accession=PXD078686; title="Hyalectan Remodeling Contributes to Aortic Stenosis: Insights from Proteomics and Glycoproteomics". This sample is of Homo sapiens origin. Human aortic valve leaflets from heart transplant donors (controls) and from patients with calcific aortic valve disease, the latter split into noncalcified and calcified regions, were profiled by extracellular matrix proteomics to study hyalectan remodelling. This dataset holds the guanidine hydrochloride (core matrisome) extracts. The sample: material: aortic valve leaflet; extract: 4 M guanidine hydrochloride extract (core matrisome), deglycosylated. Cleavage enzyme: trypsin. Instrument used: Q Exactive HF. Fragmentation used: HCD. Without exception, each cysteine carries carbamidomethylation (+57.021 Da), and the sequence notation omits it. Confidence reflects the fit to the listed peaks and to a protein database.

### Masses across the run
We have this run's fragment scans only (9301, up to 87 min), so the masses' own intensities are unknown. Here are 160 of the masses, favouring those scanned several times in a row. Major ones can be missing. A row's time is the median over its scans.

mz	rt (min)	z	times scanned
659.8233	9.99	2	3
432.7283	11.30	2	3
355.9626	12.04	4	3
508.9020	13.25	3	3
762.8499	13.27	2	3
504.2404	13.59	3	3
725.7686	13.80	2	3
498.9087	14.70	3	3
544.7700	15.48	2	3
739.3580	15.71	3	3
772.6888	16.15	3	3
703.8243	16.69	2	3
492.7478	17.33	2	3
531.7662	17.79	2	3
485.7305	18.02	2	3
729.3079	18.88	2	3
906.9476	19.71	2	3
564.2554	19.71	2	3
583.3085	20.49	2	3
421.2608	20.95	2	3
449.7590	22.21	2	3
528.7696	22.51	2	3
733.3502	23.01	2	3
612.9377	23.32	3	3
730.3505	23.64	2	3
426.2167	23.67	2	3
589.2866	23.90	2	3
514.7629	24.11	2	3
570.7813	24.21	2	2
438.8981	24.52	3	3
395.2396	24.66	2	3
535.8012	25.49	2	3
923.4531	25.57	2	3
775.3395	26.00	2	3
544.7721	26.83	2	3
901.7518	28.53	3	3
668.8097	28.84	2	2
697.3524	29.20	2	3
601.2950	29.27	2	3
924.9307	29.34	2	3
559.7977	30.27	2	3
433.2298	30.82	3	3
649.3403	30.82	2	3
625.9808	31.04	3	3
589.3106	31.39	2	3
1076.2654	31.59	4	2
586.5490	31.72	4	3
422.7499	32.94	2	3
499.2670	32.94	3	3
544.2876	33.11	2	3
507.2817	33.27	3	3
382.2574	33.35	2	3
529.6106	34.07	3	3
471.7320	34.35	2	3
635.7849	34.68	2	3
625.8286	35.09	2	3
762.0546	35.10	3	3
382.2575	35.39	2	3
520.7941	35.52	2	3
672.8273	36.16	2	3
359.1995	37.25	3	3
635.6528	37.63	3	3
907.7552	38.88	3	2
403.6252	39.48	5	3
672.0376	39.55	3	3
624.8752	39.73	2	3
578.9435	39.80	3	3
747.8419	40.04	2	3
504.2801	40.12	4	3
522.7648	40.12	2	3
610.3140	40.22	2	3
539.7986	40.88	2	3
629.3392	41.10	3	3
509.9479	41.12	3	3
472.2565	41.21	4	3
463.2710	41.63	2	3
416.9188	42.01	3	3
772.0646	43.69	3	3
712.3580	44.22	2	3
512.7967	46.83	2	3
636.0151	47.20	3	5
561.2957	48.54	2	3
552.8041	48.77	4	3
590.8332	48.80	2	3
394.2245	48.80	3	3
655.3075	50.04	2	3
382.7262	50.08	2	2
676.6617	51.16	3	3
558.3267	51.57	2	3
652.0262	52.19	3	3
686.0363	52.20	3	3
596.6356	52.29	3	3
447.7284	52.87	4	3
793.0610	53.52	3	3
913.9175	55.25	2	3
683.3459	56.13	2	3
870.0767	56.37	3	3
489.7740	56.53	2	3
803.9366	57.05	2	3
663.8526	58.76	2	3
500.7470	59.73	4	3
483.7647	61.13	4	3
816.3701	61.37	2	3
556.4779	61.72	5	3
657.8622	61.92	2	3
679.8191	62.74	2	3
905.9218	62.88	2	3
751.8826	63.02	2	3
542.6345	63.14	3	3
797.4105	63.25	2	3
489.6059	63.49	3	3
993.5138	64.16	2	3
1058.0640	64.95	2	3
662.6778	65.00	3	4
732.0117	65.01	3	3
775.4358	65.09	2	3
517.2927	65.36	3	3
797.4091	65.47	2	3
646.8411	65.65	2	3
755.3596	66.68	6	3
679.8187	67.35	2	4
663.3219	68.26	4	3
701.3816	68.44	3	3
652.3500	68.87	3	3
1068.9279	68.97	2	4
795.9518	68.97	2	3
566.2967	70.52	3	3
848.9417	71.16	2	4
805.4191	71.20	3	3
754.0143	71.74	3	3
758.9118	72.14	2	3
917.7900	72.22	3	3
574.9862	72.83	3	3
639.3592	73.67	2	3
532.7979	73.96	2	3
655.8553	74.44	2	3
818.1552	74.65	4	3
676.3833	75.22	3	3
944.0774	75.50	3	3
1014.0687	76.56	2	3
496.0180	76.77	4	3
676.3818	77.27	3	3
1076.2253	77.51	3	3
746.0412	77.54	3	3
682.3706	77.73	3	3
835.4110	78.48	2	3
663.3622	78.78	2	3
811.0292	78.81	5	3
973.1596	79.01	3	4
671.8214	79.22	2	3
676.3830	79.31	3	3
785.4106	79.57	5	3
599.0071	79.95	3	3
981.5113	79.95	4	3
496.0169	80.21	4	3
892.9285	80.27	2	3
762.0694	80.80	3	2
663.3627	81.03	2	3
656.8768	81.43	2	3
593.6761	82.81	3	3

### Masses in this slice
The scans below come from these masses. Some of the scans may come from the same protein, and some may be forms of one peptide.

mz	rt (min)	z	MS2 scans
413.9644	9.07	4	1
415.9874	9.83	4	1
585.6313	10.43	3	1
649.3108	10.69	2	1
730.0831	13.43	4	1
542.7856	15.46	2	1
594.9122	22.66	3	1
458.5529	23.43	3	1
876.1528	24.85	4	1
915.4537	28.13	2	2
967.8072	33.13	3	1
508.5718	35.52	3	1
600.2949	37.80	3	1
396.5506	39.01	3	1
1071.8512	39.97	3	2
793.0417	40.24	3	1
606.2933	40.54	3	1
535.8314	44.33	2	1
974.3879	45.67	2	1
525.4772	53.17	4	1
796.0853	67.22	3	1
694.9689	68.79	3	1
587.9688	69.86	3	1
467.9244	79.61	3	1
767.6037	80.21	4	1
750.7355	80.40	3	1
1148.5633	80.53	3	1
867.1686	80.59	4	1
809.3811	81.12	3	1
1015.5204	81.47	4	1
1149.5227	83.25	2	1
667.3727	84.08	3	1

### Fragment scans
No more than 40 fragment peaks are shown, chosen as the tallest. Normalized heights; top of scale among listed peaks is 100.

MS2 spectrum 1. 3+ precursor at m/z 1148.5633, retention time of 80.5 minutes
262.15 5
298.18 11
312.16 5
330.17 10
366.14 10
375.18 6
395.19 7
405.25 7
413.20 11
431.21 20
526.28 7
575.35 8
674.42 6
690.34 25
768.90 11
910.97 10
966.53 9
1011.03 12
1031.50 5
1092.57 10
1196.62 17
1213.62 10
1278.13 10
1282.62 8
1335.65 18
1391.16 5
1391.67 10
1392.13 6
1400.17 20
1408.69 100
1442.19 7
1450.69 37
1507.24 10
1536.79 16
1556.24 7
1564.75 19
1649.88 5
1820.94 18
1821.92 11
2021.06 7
Top candidate: TTIDLTEDENQYSIGNLKPDTEYEVSLISR
Certainty: 99%
Other contenders: none found
Source protein: Tenascin (TNC, P24821)
Peaks accounted for: {"1408.69": "y12", "1450.69": "y25(2+)", "431.21": "b4", "1400.17": "y24(2+)", "1564.75": "y27(2+)", "1335.65": "y23(2+)", "1820.94": "y16", "1196.62": "y10", "1536.79": "y13", "1011.03": "y18(2+)", "413.20": "b4-18", "298.18": "b3-18", "768.90": "y13(2+)", "1213.62": "y21(2+)", "910.97": "y16(2+)", "330.17": "int. TID", "1391.67": "y12-17", "1507.24": "y26(2+)", "1092.57": "y19(2+)", "1278.13": "y22(2+)", "966.53": "y8", "575.35": "y5", "1442.19": "y25-17(2+)", "2021.06": "y18", "1556.24": "y27-17(2+)", "526.28": "b5-18", "674.42": "y6", "312.16": "int. TID-18", "1649.88": "y14", "262.15": "y2", "1391.16": "y24-18(2+)"}

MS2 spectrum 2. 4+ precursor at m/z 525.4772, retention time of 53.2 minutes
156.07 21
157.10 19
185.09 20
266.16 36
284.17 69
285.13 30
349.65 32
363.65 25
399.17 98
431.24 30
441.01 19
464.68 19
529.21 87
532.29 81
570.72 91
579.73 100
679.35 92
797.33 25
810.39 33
Top candidate: PSQM[+15.9949]EHAMETMMFTFHK
Certainty: 98%
Other contenders: none found
Source protein: Protein S100-A10 (S100A10, P60903)
Peaks accounted for: {"579.73": "b10(2+)", "399.17": "b7(2+)", "679.35": "y5", "570.72": "b10-18(2+)", "529.21": "b9(2+)", "532.29": "y4", "284.17": "y2", "266.16": "y2-18", "810.39": "y6", "285.13": "int. FH", "431.24": "y3", "797.33": "b7", "363.65": "b6(2+)", "185.09": "b2", "464.68": "b8(2+)", "157.10": "a2"}

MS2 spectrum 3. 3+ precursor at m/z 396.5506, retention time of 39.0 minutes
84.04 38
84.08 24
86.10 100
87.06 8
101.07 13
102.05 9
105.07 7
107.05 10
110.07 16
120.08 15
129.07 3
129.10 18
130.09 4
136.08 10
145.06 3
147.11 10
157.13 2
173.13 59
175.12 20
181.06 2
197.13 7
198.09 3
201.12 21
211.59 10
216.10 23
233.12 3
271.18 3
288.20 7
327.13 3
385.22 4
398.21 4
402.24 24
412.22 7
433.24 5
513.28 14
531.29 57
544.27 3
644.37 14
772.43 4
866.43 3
Top candidate: SLSQQIENIR
Certainty: 99%
Other contenders: none found
Source protein: Collagen alpha-1(I) chain (COL1A1, P02452)
Peaks accounted for: {"86.10": "L/I immonium", "173.13": "a2", "531.29": "y4", "84.04": "E-18 immonium", "402.24": "y3", "216.10": "int. SQ", "201.12": "b2", "175.12": "y1", "513.28": "y4-18", "644.37": "y5", "101.07": "Q immonium", "102.05": "E immonium", "87.06": "N immonium", "288.20": "y2", "772.43": "y6", "385.22": "y3-17", "398.21": "b4-18", "544.27": "b5", "271.18": "y2-17", "198.09": "int. SQ-18"}

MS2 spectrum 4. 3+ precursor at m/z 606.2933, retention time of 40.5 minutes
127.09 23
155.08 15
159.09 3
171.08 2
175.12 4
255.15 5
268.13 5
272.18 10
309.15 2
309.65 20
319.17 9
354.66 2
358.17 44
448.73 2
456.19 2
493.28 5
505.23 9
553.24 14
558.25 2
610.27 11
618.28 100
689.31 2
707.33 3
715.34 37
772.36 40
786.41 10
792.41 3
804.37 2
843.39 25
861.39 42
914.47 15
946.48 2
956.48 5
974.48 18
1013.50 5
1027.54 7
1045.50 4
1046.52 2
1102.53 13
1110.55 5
Top candidate: GPP[+15.9949]GPMGPPGLAGPP[+15.9949]GESGR
Certainty: 55%
Other contenders: GPPGPM[+15.9949]GPPGLAGPP[+15.9949]GESGR 10%; GPPGP[+15.9949]MGPPGLAGPP[+15.9949]GESGR 5%
Source protein: Collagen alpha-1(I) chain (COL1A1, P02452), if the peptide is right
Peaks accounted for (top candidate): {"618.28": "y6", "358.17": "y7(2+)", "861.39": "b10", "772.36": "y8", "715.34": "y7", "843.39": "y9", "127.09": "a2", "309.65": "y6(2+)", "974.48": "b11", "155.08": "b2", "553.24": "b6", "1102.53": "b13", "610.27": "b7", "505.23": "y5", "319.17": "y3", "1110.55": "y12", "956.48": "y10", "493.28": "int. PPGLAG", "1013.50": "y11", "268.13": "b3", "175.12": "y1", "689.31": "b8-18", "946.48": "a11", "171.08": "int. P[+15.9949]G", "456.19": "int. P[+15.9949]GPMG", "309.15": "int. GPPG", "804.37": "b9"}

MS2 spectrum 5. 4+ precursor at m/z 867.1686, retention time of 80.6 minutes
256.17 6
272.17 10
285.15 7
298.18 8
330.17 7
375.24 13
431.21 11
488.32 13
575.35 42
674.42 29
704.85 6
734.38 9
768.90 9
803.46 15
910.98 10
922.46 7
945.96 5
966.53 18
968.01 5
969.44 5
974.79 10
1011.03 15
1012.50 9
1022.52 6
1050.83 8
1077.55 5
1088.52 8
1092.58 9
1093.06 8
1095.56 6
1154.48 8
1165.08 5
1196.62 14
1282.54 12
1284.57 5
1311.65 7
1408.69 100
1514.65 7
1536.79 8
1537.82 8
Relative to scan 1, the neutral mass is about 21.98 Da heavier. Shared peaks include scan 1's y6, y8, y10, y12, y13, y13(2+), y16(2+) and y18(2+).
Top candidate: TTIDLTEDENQYSIGNLKPDTEYEVSLISR, carrying a sodium ion in place of a proton (+21.982 Da) at an undetermined site
Certainty: 90%
Other contenders: none found
Source protein: Tenascin (TNC, P24821)
Peaks accounted for: {"1408.69": "y12", "575.35": "y5", "674.42": "y6", "966.53": "y8", "1011.03": "y18(2+)", "803.46": "y7", "1196.62": "y10", "375.24": "y3", "488.32": "y4", "1282.54": "b11", "431.21": "b4", "974.79": "y25(3+)", "910.98": "y16(2+)", "1012.50": "y26(3+)", "768.90": "y13(2+)", "1050.83": "y27(3+)", "1088.52": "y28(3+)", "298.18": "b3-18", "1154.48": "b10", "1536.79": "y13", "285.15": "int. IGN", "330.17": "int. TID", "1311.65": "y11", "704.85": "y12(2+)", "1095.56": "y9", "1077.55": "y9-18"}

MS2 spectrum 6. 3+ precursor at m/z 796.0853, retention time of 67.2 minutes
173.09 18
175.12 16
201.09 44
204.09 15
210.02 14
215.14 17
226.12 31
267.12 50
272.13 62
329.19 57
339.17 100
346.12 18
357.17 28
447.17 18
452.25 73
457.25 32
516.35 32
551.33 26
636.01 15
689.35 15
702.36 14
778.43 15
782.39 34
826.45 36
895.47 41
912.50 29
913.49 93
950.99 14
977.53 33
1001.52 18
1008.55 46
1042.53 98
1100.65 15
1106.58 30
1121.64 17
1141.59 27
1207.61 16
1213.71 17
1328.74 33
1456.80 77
Top candidate: EAALTSEEVGADLEQVEVLQKK
Certainty: 90%
Other contenders: none found
Source protein: Spectrin alpha chain, non-erythrocytic 1 (SPTAN1, Q13813)
Peaks accounted for: {"339.17": "int. EQV-18", "1456.80": "y13", "272.13": "b3", "201.09": "b2", "1328.74": "y11", "516.35": "y4", "357.17": "int. EQV", "346.12": "int. SEE", "447.17": "int. TSEE", "173.09": "a2", "1001.52": "y18(2+)", "1213.71": "y10", "778.43": "y14(2+)", "950.99": "y17(2+)"}

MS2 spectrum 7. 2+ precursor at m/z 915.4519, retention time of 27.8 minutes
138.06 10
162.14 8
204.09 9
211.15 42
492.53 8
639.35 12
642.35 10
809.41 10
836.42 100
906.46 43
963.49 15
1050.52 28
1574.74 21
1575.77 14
Top candidate: TGPP[+15.9949]GPSGISGPP[+15.9949]GPP[+15.9949]GPAGK
Certainty: 30%
Other contenders: none found
Source protein: Collagen alpha-2(I) chain (COL1A2, P08123), if the peptide is right
Peaks accounted for: {"836.42": "y19(2+)", "906.46": "y10", "1050.52": "y12", "963.49": "y11", "639.35": "y7", "809.41": "y9"}

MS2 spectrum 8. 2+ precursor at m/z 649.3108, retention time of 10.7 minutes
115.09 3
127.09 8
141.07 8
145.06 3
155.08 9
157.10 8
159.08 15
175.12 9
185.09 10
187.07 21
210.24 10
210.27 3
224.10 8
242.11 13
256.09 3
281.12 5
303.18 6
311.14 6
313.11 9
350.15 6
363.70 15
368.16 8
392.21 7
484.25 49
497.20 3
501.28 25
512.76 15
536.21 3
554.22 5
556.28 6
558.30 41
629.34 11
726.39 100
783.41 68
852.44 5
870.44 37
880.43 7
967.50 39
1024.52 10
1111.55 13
Top candidate: GESGPSGPAGPTGAR
Certainty: 99%
Other contenders: none found
Source protein: Collagen alpha-1(I) chain (COL1A1, P02452)
Peaks accounted for: {"726.39": "y8", "783.41": "y9", "484.25": "y11(2+)", "558.30": "y6", "967.50": "y11", "870.44": "y10", "501.28": "y5", "187.07": "b2", "512.76": "y12(2+)", "159.08": "a2", "363.70": "y8(2+)", "1111.55": "y13", "242.11": "int. SGP", "629.34": "y7", "1024.52": "y12", "185.09": "int. PS", "155.08": "int. GP", "175.12": "y1", "313.11": "b4-18", "127.09": "int. GP-28", "224.10": "int. SGP-18", "157.10": "int. PS-28", "392.21": "y9(2+)", "303.18": "y3", "556.28": "y13(2+)", "852.44": "y10-18", "554.22": "b7-18", "256.09": "b3-18", "497.20": "b6-18", "145.06": "int. SG"}

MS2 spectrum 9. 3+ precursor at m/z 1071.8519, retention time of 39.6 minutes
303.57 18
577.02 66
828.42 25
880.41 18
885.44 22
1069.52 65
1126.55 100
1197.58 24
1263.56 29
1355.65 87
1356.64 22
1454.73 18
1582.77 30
Top candidate: GPSGPP[+15.9949]GPDGNKGEP[+15.9949]GVVGAVGTAGPSGPSGLP[+15.9949]GER
Certainty: 30%
Other contenders: none found
Source protein: Collagen alpha-2(I) chain (COL1A2, P08123), if the peptide is right
Peaks accounted for: {"1126.55": "y12", "1355.65": "y15", "1069.52": "y11", "1582.77": "y18", "1263.56": "b14", "828.42": "y8", "1197.58": "y13", "885.44": "y9", "880.41": "b20(2+)", "1454.73": "y16"}

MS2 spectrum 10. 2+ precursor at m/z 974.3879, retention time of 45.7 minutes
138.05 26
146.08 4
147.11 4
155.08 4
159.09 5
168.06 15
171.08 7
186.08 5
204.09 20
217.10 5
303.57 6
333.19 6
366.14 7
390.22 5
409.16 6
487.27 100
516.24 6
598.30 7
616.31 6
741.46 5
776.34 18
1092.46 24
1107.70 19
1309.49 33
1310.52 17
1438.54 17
Top candidate: GNFSTEGCGCVCEPGWK via the M+3 peak
Certainty: 70%
Other contenders: GN[+0.9840]FSTEGCGCVCEPGWK via the M+2 peak 25%
Source protein: Tenascin (TNC, P24821)
Peaks accounted for (top candidate): {"487.27": "y4", "1309.49": "y11", "1092.46": "y9", "776.34": "y6", "1438.54": "y12", "598.30": "y5-18", "616.31": "y5", "333.19": "y2", "390.22": "y3", "159.09": "W immonium", "147.11": "y1", "155.08": "int. PG"}

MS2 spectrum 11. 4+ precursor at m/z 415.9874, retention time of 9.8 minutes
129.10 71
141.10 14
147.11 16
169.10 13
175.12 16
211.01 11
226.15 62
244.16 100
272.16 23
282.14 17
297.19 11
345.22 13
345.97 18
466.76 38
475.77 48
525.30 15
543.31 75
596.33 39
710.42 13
Top candidate: KPAPTTPKEPAPTTPK
Certainty: 99%
Other contenders: none found
Source protein: Proteoglycan 4 (PRG4, Q92954)
Peaks accounted for: {"244.16": "y2", "543.31": "y5", "129.10": "y1-18", "226.15": "b2", "475.77": "b9(2+)", "596.33": "b6", "466.76": "b9-18(2+)", "272.16": "y5(2+)", "147.11": "y1", "525.30": "y5-18", "141.10": "int. PA-28", "169.10": "int. PA", "345.22": "y3", "297.19": "b3"}

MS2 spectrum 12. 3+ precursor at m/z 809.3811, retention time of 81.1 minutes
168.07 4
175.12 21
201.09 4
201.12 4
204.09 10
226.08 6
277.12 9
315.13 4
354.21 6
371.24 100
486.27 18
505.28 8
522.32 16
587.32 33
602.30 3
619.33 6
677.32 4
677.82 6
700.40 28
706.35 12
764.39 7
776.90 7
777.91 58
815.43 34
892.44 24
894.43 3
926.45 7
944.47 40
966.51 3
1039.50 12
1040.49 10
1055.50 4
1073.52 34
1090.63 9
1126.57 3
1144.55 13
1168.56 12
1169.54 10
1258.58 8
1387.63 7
Top candidate: KASAFNSWFENAEEDLTDPVR
Certainty: 99%
Other contenders: none found
Source protein: Spectrin alpha chain, non-erythrocytic 1 (SPTAN1, Q13813)
Peaks accounted for: {"371.24": "y3", "944.47": "y8", "815.43": "y7", "1073.52": "y9", "587.32": "y5", "700.40": "y6", "892.44": "b8", "175.12": "y1", "486.27": "y4", "1144.55": "y10", "1039.50": "b9", "706.35": "b7", "277.12": "int. FE", "505.28": "b5", "926.45": "y8-18", "1387.63": "y12", "354.21": "y3-17", "619.33": "b6", "315.13": "int. ENA", "1055.50": "y9-18", "201.09": "int. AE", "677.32": "b12(2+)", "602.30": "b6-17"}

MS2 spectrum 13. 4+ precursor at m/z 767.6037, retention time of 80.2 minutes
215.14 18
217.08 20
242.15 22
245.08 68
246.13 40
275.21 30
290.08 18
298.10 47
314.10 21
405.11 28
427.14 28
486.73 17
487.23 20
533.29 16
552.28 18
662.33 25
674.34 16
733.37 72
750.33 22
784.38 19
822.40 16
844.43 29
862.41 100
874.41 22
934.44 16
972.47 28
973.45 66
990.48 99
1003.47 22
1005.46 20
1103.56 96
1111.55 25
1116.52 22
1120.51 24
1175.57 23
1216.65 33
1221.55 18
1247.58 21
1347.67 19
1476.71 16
Top candidate: EADECIESEDKTLAEMLLQEAEEEKK
Certainty: 90%
Other contenders: none found
Source protein: Olfactomedin-like protein 1 (OLFML1, Q6UWY5)
Peaks accounted for: {"862.41": "y7", "990.48": "y8", "1103.56": "y9", "733.37": "y6", "245.08": "int. DE", "973.45": "y8-17", "298.10": "b3-18", "1216.65": "y10", "275.21": "y2", "427.14": "b4-18", "972.47": "y8-18", "405.11": "int. DEC", "662.33": "y5", "1175.57": "y20(2+)", "242.15": "int. LQ", "217.08": "int. ES", "487.23": "y8-17(2+)", "1347.67": "y11", "552.28": "y9(2+)", "215.14": "int. TL", "290.08": "int. EC", "486.73": "y8-18(2+)", "674.34": "y11(2+)", "1476.71": "y12", "822.40": "y14-17(2+)", "533.29": "y4"}

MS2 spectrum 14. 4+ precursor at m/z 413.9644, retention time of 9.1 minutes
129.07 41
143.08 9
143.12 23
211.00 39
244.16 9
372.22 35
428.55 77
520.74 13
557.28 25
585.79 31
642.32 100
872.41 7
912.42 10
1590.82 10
Top candidate: QQLQMEVKM[+15.9949]LSSSK
Certainty: 35%
Other contenders: QQLQM[+15.9949]EVKMLSSSK 15%
Source protein: Ski-like protein (SKIL, P12757), if the peptide is right
Peaks accounted for (top candidate): {"642.32": "y11(2+)", "428.55": "y11(3+)"}

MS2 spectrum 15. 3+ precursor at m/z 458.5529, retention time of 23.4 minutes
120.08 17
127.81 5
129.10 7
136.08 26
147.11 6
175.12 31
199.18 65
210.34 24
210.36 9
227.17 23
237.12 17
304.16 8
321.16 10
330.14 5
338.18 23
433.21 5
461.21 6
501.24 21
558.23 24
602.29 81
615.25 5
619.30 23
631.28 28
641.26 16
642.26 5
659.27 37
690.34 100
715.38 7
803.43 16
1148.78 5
Top candidate: DRDGNTLTYYR
Certainty: 99%
Other contenders: none found
Source protein: Complement component C9 (C9, P02748)
Peaks accounted for: {"602.29": "y4", "659.27": "b6", "175.12": "y1", "631.28": "a6", "136.08": "Y immonium", "558.23": "b5", "338.18": "y2", "501.24": "y3", "641.26": "b6-18", "321.16": "y2-17", "715.38": "y5", "330.14": "b6(2+)", "642.26": "b6-17"}

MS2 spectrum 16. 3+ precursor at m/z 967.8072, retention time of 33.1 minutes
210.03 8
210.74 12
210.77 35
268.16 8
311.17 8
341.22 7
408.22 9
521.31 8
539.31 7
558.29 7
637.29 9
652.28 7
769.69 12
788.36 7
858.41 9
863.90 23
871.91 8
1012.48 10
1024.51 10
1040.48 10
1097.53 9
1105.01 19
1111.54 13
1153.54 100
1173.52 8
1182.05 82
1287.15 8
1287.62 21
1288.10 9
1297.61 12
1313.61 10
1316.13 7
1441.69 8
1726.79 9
Top candidate: not identified

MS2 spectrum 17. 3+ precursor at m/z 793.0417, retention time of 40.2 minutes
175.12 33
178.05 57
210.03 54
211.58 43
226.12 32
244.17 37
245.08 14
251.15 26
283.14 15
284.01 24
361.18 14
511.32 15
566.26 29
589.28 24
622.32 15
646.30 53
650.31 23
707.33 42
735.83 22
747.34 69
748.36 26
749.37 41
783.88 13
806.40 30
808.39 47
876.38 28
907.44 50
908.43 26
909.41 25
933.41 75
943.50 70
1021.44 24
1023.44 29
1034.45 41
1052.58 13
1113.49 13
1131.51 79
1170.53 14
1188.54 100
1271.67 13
Top candidate: no confident match

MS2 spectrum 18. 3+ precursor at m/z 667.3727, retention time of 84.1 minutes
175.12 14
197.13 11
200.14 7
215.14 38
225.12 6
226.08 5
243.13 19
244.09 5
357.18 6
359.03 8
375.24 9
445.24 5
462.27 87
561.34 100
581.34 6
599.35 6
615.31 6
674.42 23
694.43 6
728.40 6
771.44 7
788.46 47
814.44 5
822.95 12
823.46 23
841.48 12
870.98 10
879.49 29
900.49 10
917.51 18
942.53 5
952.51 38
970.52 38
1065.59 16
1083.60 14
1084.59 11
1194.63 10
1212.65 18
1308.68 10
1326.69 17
Top candidate: ELLSRLEELENLVSSLR
Certainty: 99%
Other contenders: none found
Source protein: Tenascin (TNC, P24821)
Peaks accounted for: {"561.34": "y5", "462.27": "y4", "788.46": "y7", "952.51": "b8-18", "970.52": "b8", "215.14": "a2", "879.49": "y15(2+)", "674.42": "y6", "823.46": "b7-18", "243.13": "b2", "1212.65": "b10", "917.51": "y8", "1326.69": "b11", "1065.59": "b9-18", "1083.60": "b9", "175.12": "y1", "841.48": "b7", "822.95": "y14(2+)", "870.98": "y15-17(2+)", "1308.68": "b11-18", "1194.63": "b10-18", "375.24": "y3", "771.44": "y7-17", "694.43": "b6-18", "581.34": "b5-18", "357.18": "int. LEN", "225.12": "b2-18", "599.35": "b5", "814.44": "y14-17(2+)", "942.53": "a8", "226.08": "int. EN-18", "244.09": "int. EN", "445.24": "y4-17"}

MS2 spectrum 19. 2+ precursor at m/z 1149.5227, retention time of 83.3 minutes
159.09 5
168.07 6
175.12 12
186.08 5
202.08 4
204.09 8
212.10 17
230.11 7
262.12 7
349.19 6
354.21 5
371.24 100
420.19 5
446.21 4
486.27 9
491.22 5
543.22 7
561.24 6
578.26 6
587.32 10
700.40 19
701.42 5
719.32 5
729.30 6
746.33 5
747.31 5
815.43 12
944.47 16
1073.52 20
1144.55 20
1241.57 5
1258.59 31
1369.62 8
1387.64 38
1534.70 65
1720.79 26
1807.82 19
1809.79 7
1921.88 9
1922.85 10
Against scan 12, the neutral mass is about 128.09 Da lighter. Recurring here: scan 12's y4, y5, y6, y7, y8, y9, y10 and y12. Shifted by that mass: scan 12's b6 to 491.22 (b5 here), b7 to 578.26 (b6 here).
Top candidate: ASAFNSWFENAEEDLTDPVR
Certainty: 99%
Other contenders: none found
Source protein: Spectrin alpha chain, non-erythrocytic 1 (SPTAN1, Q13813)
Peaks accounted for: {"371.24": "y3", "1534.70": "y13", "1387.64": "y12", "1258.59": "y11", "1720.79": "y14", "1073.52": "y9", "1144.55": "y10", "700.40": "y6", "1807.82": "y15", "212.10": "b3-18", "944.47": "y8", "175.12": "y1", "815.43": "y7", "587.32": "y5", "486.27": "y4", "1369.62": "y12-18", "230.11": "b3", "262.12": "int. FN", "578.26": "b6", "159.09": "W immonium", "746.33": "b7-18", "1241.57": "y11-17", "354.21": "y3-17", "747.31": "b7-17", "420.19": "int. SAFN", "491.22": "b5", "202.08": "int. NS"}

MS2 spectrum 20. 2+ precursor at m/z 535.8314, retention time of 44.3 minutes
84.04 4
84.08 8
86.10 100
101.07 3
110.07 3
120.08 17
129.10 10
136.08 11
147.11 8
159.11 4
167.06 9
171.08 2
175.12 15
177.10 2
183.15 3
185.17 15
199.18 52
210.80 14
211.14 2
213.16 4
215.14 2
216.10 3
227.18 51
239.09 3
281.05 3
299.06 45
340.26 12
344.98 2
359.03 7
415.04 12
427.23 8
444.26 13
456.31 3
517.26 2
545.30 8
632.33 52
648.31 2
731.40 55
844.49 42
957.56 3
Top candidate: LLIVSTPTAR
Certainty: 99%
Other contenders: none found
Source protein: Sushi repeat-containing protein SRPX (SRPX, P78539)
Peaks accounted for: {"86.10": "L/I immonium", "731.40": "y7", "632.33": "y6", "199.18": "a2", "227.18": "b2", "844.49": "y8", "185.17": "int. IV-28", "175.12": "y1", "444.26": "y4", "340.26": "b3", "545.30": "y5", "427.23": "y4-17", "213.16": "int. IV", "957.56": "y9"}

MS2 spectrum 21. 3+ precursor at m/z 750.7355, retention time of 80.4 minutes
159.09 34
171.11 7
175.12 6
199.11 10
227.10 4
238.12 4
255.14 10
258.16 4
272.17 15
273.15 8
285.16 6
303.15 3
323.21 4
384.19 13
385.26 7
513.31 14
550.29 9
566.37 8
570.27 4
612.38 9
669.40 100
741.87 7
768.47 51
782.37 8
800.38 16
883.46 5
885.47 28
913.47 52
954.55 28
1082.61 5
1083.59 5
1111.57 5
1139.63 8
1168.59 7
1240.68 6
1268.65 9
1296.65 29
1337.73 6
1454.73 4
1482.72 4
Top candidate: YRLN[+0.9840]YSLPTGQWVGVQLPR via the M+2 peak
Certainty: 80%
Other contenders: YRLNYSLPTGQWVGVQLPR via the M+3 peak 5%
Source protein: Tenascin (TNC, P24821)
Peaks accounted for (top candidate): {"669.40": "y6", "768.47": "y7", "159.09": "W immonium", "954.55": "y8", "272.17": "y2", "513.31": "y4", "384.19": "int. PTGQ", "255.14": "y2-17", "199.11": "int. PT", "612.38": "y5", "1139.63": "y10", "171.11": "int. PT-28", "385.26": "y3", "285.16": "int. GVQ", "1337.73": "y12", "1240.68": "y11", "175.12": "y1", "1082.61": "y9", "570.27": "int. PTGQW", "303.15": "b2-17"}

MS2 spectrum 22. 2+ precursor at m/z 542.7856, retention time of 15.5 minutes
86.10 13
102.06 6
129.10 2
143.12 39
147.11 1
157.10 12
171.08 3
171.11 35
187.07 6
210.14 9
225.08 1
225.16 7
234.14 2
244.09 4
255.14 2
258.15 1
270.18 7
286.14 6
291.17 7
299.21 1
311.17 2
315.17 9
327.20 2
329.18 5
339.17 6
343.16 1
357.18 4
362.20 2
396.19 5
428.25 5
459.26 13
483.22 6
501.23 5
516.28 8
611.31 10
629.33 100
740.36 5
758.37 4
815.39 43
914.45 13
Top candidate: not identified

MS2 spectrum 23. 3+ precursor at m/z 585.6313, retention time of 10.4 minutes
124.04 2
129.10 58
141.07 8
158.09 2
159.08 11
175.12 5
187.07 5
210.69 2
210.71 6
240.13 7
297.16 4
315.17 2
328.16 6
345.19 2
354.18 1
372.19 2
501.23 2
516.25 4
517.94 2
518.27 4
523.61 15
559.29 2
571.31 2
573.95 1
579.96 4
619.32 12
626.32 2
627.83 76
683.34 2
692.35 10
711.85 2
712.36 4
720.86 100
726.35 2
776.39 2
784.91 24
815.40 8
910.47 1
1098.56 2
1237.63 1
Top candidate: GEKGEP[+15.9949]GLRGEIGNP[+15.9949]GR
Certainty: 75%
Other contenders: none found
Source protein: Collagen alpha-2(I) chain (COL1A2, P08123), if the peptide is right
Peaks accounted for: {"720.86": "y14(2+)", "627.83": "y12(2+)", "784.91": "y15(2+)", "523.61": "y15(3+)", "619.32": "y12-17(2+)", "159.08": "a2", "692.35": "y13(2+)", "815.40": "y8", "328.16": "y3-17", "175.12": "y1", "187.07": "b2", "579.96": "parent-17(3+)", "516.25": "y5", "712.36": "y14-17(2+)", "297.16": "b3-18", "776.39": "y15-17(2+)", "315.17": "b3", "501.23": "b5", "372.19": "b4", "158.09": "y1-17", "345.19": "y3", "571.31": "y11(2+)", "711.85": "y14-18(2+)", "683.34": "y13-18(2+)", "354.18": "b4-18", "1237.63": "y12-17"}

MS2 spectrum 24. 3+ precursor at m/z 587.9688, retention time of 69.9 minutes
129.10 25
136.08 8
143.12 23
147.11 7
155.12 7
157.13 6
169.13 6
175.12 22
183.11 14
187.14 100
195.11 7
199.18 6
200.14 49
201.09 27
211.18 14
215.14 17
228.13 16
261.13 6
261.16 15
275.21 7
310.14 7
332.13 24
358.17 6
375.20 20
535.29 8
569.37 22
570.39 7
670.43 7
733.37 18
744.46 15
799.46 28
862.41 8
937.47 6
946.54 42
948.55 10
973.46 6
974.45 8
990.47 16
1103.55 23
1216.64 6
Relative to scan 13, this peptide measures about 1305.50 Da lighter. Recurring here: that scan's y2, y6, y7, y8, y9 and y10.
Top candidate: TLAEMLLQEAEEEKK
Certainty: 99%
Other contenders: none found
Source protein: Olfactomedin-like protein 1 (OLFML1, Q6UWY5)
Peaks accounted for: {"187.14": "a2", "129.10": "y1-18", "332.13": "int. AEM", "1103.55": "y9", "733.37": "y6", "215.14": "b2", "990.47": "y8", "862.41": "y7", "147.11": "y1", "275.21": "y2", "1216.64": "y10"}

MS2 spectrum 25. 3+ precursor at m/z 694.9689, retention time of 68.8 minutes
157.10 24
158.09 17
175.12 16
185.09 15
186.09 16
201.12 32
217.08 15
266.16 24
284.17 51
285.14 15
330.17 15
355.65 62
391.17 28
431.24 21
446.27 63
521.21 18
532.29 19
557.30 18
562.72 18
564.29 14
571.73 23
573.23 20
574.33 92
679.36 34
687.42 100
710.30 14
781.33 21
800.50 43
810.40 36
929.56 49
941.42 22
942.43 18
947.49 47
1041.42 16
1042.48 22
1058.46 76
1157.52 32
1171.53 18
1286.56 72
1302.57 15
Relative to scan 2, the neutral mass is about 15.99 Da lighter. Shared peaks include that scan's b2, y2, y3, y4, y5 and y6. Shifted by that mass, divided by the ion's charge: scan 2's b6(2+) to 355.65, b7 to 781.33, b7(2+) to 391.17, b9(2+) to 521.21, b10(2+) to 571.73.
Top candidate: PSQMEHAMETMMFTFHK
Certainty: 99%
Other contenders: none found
Source protein: Protein S100-A10 (S100A10, P60903)
Peaks accounted for: {"355.65": "b6(2+)", "284.17": "y2", "810.40": "y6", "679.36": "y5", "391.17": "b7(2+)", "266.16": "y2-18", "157.10": "a2", "571.73": "b10(2+)", "1042.48": "y8", "431.24": "y3", "781.33": "b7", "573.23": "b5", "532.29": "y4", "1171.53": "y9", "521.21": "b9(2+)", "562.72": "b10-18(2+)", "1041.42": "b9", "1302.57": "y10", "185.09": "b2", "710.30": "b6"}

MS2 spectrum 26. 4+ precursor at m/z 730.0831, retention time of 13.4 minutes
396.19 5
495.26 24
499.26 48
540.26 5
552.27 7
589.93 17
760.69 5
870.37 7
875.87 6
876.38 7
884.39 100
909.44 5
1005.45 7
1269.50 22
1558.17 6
Top candidate: GPP[+15.9949]GAVGSP[+15.9949]GVNGAP[+15.9949]GEAGRDGNP[+15.9949]GNDGPP[+15.9949]GR
Certainty: 35%
Other contenders: none found
Source protein: Collagen alpha-2(I) chain (COL1A2, P08123), if the peptide is right
Peaks accounted for: {"884.39": "y18(2+)", "499.26": "y5", "495.26": "b6", "589.93": "y18(3+)", "876.38": "y18-17(2+) isotope", "1005.45": "y21(2+)", "552.27": "b7", "875.87": "y18-17(2+)", "396.19": "b5"}

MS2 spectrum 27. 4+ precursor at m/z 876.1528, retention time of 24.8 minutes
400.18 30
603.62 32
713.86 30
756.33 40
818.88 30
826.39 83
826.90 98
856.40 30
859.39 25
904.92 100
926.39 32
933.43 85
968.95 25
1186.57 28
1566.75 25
Top candidate: GAP[+15.9949]GDRGEP[+15.9949]GPP[+15.9949]GPAGFAGPPGADGQP[+15.9949]GAKGEP[+15.9949]GDAGAK
Certainty: 30%
Other contenders: none found
Source protein: Collagen alpha-1(I) chain (COL1A1, P02452), if the peptide is right
Peaks accounted for: {"904.92": "y20(2+)", "933.43": "y21(2+)", "756.33": "b8", "603.62": "y20(3+)", "926.39": "b10", "400.18": "y9-18(2+)", "818.88": "b18(2+)", "856.40": "y19(2+)", "1186.57": "y13", "968.95": "y22(2+)", "859.39": "y29(3+)"}

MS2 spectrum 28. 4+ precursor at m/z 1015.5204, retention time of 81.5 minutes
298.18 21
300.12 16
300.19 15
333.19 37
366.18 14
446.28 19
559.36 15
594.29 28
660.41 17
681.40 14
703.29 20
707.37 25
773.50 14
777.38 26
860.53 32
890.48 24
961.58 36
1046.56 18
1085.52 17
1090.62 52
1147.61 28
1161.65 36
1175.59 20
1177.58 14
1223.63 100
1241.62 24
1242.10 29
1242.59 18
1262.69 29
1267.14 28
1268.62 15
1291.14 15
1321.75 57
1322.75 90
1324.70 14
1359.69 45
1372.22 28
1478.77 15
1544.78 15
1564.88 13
Top candidate: EDKESNPATINAATELDTPKDLQVSETAETSLTLLWK
Certainty: 90%
Other contenders: none found
Source protein: Tenascin (TNC, P24821)
Peaks accounted for: {"1090.62": "y9", "1359.69": "y24(2+)", "333.19": "y2", "961.58": "y8", "1161.65": "y10", "860.53": "y7", "1262.69": "y11", "1241.62": "b23(2+)", "703.29": "b6", "446.28": "y3", "1085.52": "b10", "660.41": "y5", "1478.77": "y13", "559.36": "y4", "1291.14": "b24(2+)", "773.50": "y6", "1177.58": "b22(2+)", "681.40": "int. PKDLQV"}
Probably mixed in: VVTPLSPPTNLHLEANPDTGVLTVSWER (3+, m/z 1014.87): b3 300.19, y7 890.48, y9 1046.56, y10 1147.61, y14 1544.78

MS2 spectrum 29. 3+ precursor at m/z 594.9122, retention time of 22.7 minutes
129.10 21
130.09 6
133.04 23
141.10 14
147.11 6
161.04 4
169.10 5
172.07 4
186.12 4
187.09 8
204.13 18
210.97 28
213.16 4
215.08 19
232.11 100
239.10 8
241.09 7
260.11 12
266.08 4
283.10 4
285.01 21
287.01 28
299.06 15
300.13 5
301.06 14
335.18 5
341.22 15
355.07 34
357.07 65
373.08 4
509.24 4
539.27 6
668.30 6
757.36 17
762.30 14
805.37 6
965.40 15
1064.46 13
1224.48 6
Top candidate: CVNGQCVCHEGFMGK
Certainty: 99%
Other contenders: none found
Source protein: Tenascin (TNC, P24821)
Peaks accounted for: {"232.11": "a2", "133.04": "a1", "129.10": "y1-18", "204.13": "y2", "965.40": "y8", "762.30": "y13(2+)", "1064.46": "y9", "260.11": "b2", "147.11": "y1", "539.27": "y5", "1224.48": "y10", "805.37": "y7", "668.30": "y6", "130.09": "y1-17", "335.18": "y3", "300.13": "int. NGQ", "172.07": "int. NG", "186.12": "y2-18"}

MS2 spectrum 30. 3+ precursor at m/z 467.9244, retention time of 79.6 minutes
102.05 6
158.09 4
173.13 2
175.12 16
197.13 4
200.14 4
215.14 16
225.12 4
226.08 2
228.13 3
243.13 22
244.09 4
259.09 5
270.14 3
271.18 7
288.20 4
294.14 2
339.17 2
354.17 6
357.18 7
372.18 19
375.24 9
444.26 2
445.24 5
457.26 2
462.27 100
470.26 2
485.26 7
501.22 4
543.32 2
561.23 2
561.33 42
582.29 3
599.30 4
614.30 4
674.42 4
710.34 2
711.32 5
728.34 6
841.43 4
Relative to scan 18, this peptide measures about 598.34 Da lighter. The peaks in common include that scan's y1, y3, y4, y5 and y6. Shifted by that mass: that scan's b7 to 243.13 (b2 here), b8 to 372.18 (b3 here), b9 to 485.26 (b4 here), b10 to 614.30 (b5 here), b11 to 728.34 (b6 here).
Top candidate: LEELENLVSSLR
Certainty: 99%
Other contenders: none found
Source protein: Tenascin (TNC, P24821)
Peaks accounted for: {"462.27": "y4", "561.33": "y5", "243.13": "b2", "372.18": "b3", "215.14": "a2", "175.12": "y1", "375.24": "y3", "271.18": "y2-17", "485.26": "b4", "357.18": "int. LEN", "728.34": "b6", "354.17": "b3-18", "102.05": "E immonium", "445.24": "y4-17", "711.32": "b6-17", "259.09": "int. EE", "614.30": "b5", "158.09": "y1-17", "841.43": "b7", "674.42": "y6", "244.09": "int. EN", "200.14": "int. NL-28", "288.20": "y2", "501.22": "int. EELE", "225.12": "b2-18", "228.13": "int. NL", "226.08": "int. EN-18", "444.26": "y4-18", "710.34": "b6-18", "457.26": "a4", "339.17": "int. LEN-18", "470.26": "int. LENL", "543.32": "y5-18"}

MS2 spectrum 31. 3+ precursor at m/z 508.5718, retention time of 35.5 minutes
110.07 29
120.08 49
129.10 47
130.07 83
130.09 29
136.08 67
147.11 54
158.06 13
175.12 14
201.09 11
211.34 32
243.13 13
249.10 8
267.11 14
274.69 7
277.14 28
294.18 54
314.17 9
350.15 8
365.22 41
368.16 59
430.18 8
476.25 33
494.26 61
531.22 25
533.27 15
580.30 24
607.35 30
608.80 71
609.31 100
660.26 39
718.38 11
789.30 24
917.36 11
Top candidate: TEHYEEQIEAFK
Certainty: 99%
Other contenders: none found
Source protein: Complement component C9 (C9, P02748)
Peaks accounted for: {"136.08": "Y immonium", "494.26": "y4", "368.16": "b3", "147.11": "y1", "294.18": "y2", "120.08": "F immonium", "129.10": "y1-18", "365.22": "y3", "660.26": "b5", "476.25": "y4-18", "607.35": "y5", "110.07": "H immonium", "130.09": "y1-17", "531.22": "b4", "789.30": "b6", "267.11": "int. EH", "243.13": "int. IE", "917.36": "b7", "718.38": "y6-17", "201.09": "int. EA", "314.17": "int. IEA", "350.15": "b3-18", "249.10": "int. EH-18"}

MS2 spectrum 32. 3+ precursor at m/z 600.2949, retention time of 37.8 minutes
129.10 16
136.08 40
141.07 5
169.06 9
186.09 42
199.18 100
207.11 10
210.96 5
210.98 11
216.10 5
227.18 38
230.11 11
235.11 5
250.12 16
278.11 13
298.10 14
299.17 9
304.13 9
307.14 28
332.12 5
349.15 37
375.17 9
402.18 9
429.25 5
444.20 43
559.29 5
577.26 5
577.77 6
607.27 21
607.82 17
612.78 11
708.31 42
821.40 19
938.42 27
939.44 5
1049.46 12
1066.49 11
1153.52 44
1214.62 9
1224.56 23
Top candidate: LLAN[+0.9840]YASQNITYHCK via the M+2 peak
Certainty: 40%
Other contenders: LLANYASQN[+0.9840]ITYHCK via the M+2 peak 40%; LLANYASQ[+0.9840]NITYHCK via the M+2 peak 10%
Source protein: Collagen alpha-2(I) chain (COL1A2, P08123)
Peaks accounted for (top candidate): {"199.18": "a2", "444.20": "y3", "708.31": "y5", "136.08": "Y immonium", "227.18": "b2", "307.14": "y2", "607.27": "y4", "821.40": "y6", "129.10": "y1-18", "298.10": "int. HC", "207.11": "int. YA-28", "402.18": "int. TYH", "235.11": "int. YA", "216.10": "int. SQ"}

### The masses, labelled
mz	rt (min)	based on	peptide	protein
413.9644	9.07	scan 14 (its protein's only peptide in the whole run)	QQLQMEVKM[+15.9949]LSSSK (only a guess)	SKIL, if the peptide is right (rests on one peptide)
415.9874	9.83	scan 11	KPAPTTPKEPAPTTPK	PRG4
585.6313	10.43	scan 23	GEKGEP[+15.9949]GLRGEIGNP[+15.9949]GR (uncertain)	COL1A2, if the peptide is right
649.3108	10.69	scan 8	GESGPSGPAGPTGAR	COL1A1
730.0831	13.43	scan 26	GPP[+15.9949]GAVGSP[+15.9949]GVNGAP[+15.9949]GEAGRDGNP[+15.9949]GNDGPP[+15.9949]GR (only a guess)	COL1A2, if the peptide is right
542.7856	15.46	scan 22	unknown	-
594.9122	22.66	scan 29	CVNGQCVCHEGFMGK	TNC
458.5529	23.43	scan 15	DRDGNTLTYYR	C9
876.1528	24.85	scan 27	GAP[+15.9949]GDRGEP[+15.9949]GPP[+15.9949]GPAGFAGPPGADGQP[+15.9949]GAKGEP[+15.9949]GDAGAK (only a guess)	COL1A1, if the peptide is right
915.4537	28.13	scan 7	TGPP[+15.9949]GPSGISGPP[+15.9949]GPP[+15.9949]GPAGK (only a guess)	COL1A2, if the peptide is right
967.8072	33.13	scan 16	unknown	-
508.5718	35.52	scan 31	TEHYEEQIEAFK	C9
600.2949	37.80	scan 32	LLAN[+0.9840]YASQNITYHCK via the M+2 peak (uncertain)	COL1A2
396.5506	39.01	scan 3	SLSQQIENIR	COL1A1
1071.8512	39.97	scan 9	GPSGPP[+15.9949]GPDGNKGEP[+15.9949]GVVGAVGTAGPSGPSGLP[+15.9949]GER (only a guess)	COL1A2, if the peptide is right
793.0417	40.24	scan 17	unknown	-
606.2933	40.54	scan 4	GPP[+15.9949]GPMGPPGLAGPP[+15.9949]GESGR (uncertain)	COL1A1, if the peptide is right
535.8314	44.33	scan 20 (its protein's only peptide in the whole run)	LLIVSTPTAR	SRPX (rests on one peptide)
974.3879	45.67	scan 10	GNFSTEGCGCVCEPGWK via the M+3 peak (uncertain)	TNC
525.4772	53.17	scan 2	PSQM[+15.9949]EHAMETMMFTFHK	S100A10
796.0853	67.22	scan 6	EAALTSEEVGADLEQVEVLQKK	SPTAN1
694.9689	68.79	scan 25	PSQMEHAMETMMFTFHK	S100A10
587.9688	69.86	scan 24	TLAEMLLQEAEEEKK	OLFML1
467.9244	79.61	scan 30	LEELENLVSSLR	TNC
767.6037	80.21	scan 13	EADECIESEDKTLAEMLLQEAEEEKK	OLFML1
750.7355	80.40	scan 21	YRLN[+0.9840]YSLPTGQWVGVQLPR via the M+2 peak (uncertain)	TNC
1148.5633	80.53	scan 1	TTIDLTEDENQYSIGNLKPDTEYEVSLISR	TNC
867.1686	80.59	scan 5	TTIDLTEDENQYSIGNLKPDTEYEVSLISR plus a sodium ion in place of a proton (+21.982 Da), site not determined	TNC
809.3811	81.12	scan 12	KASAFNSWFENAEEDLTDPVR	SPTAN1
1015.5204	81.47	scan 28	EDKESNPATINAATELDTPKDLQVSETAETSLTLLWK	TNC
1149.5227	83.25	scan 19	ASAFNSWFENAEEDLTDPVR	SPTAN1
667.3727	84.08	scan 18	ELLSRLEELENLVSSLR	TNC

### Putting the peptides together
- Scans 1, 5, 10, 18, 21, 28, 29 and 30: 7 peptides of Tenascin (TNC, P24821). These scans cover residues 121-137, 165-181, 542-556, 847-876, 970-1006 and 1015-1033 of its 2201 residues.
- Scans 3 and 8: 2 peptides of Collagen alpha-1(I) chain (COL1A1, P02452). These scans cover residues 782-796 and 1237-1246 of its 1464 residues. Scans 4 and 27 may belong here too.
- Scans 6, 12 and 19: 3 peptides of Spectrin alpha chain, non-erythrocytic 1 (SPTAN1, Q13813). These scans cover residues 1111-1132 and 2099-2119 of its 2472 residues.
- Scans 13 and 24: 2 peptides of Olfactomedin-like protein 1 (OLFML1, Q6UWY5). These scans cover residues 107-132 of its 402 residues.
- Scans 15 and 31: 2 peptides of Complement component C9 (C9, P02748). These scans cover residues 184-194 and 214-225 of its 559 residues.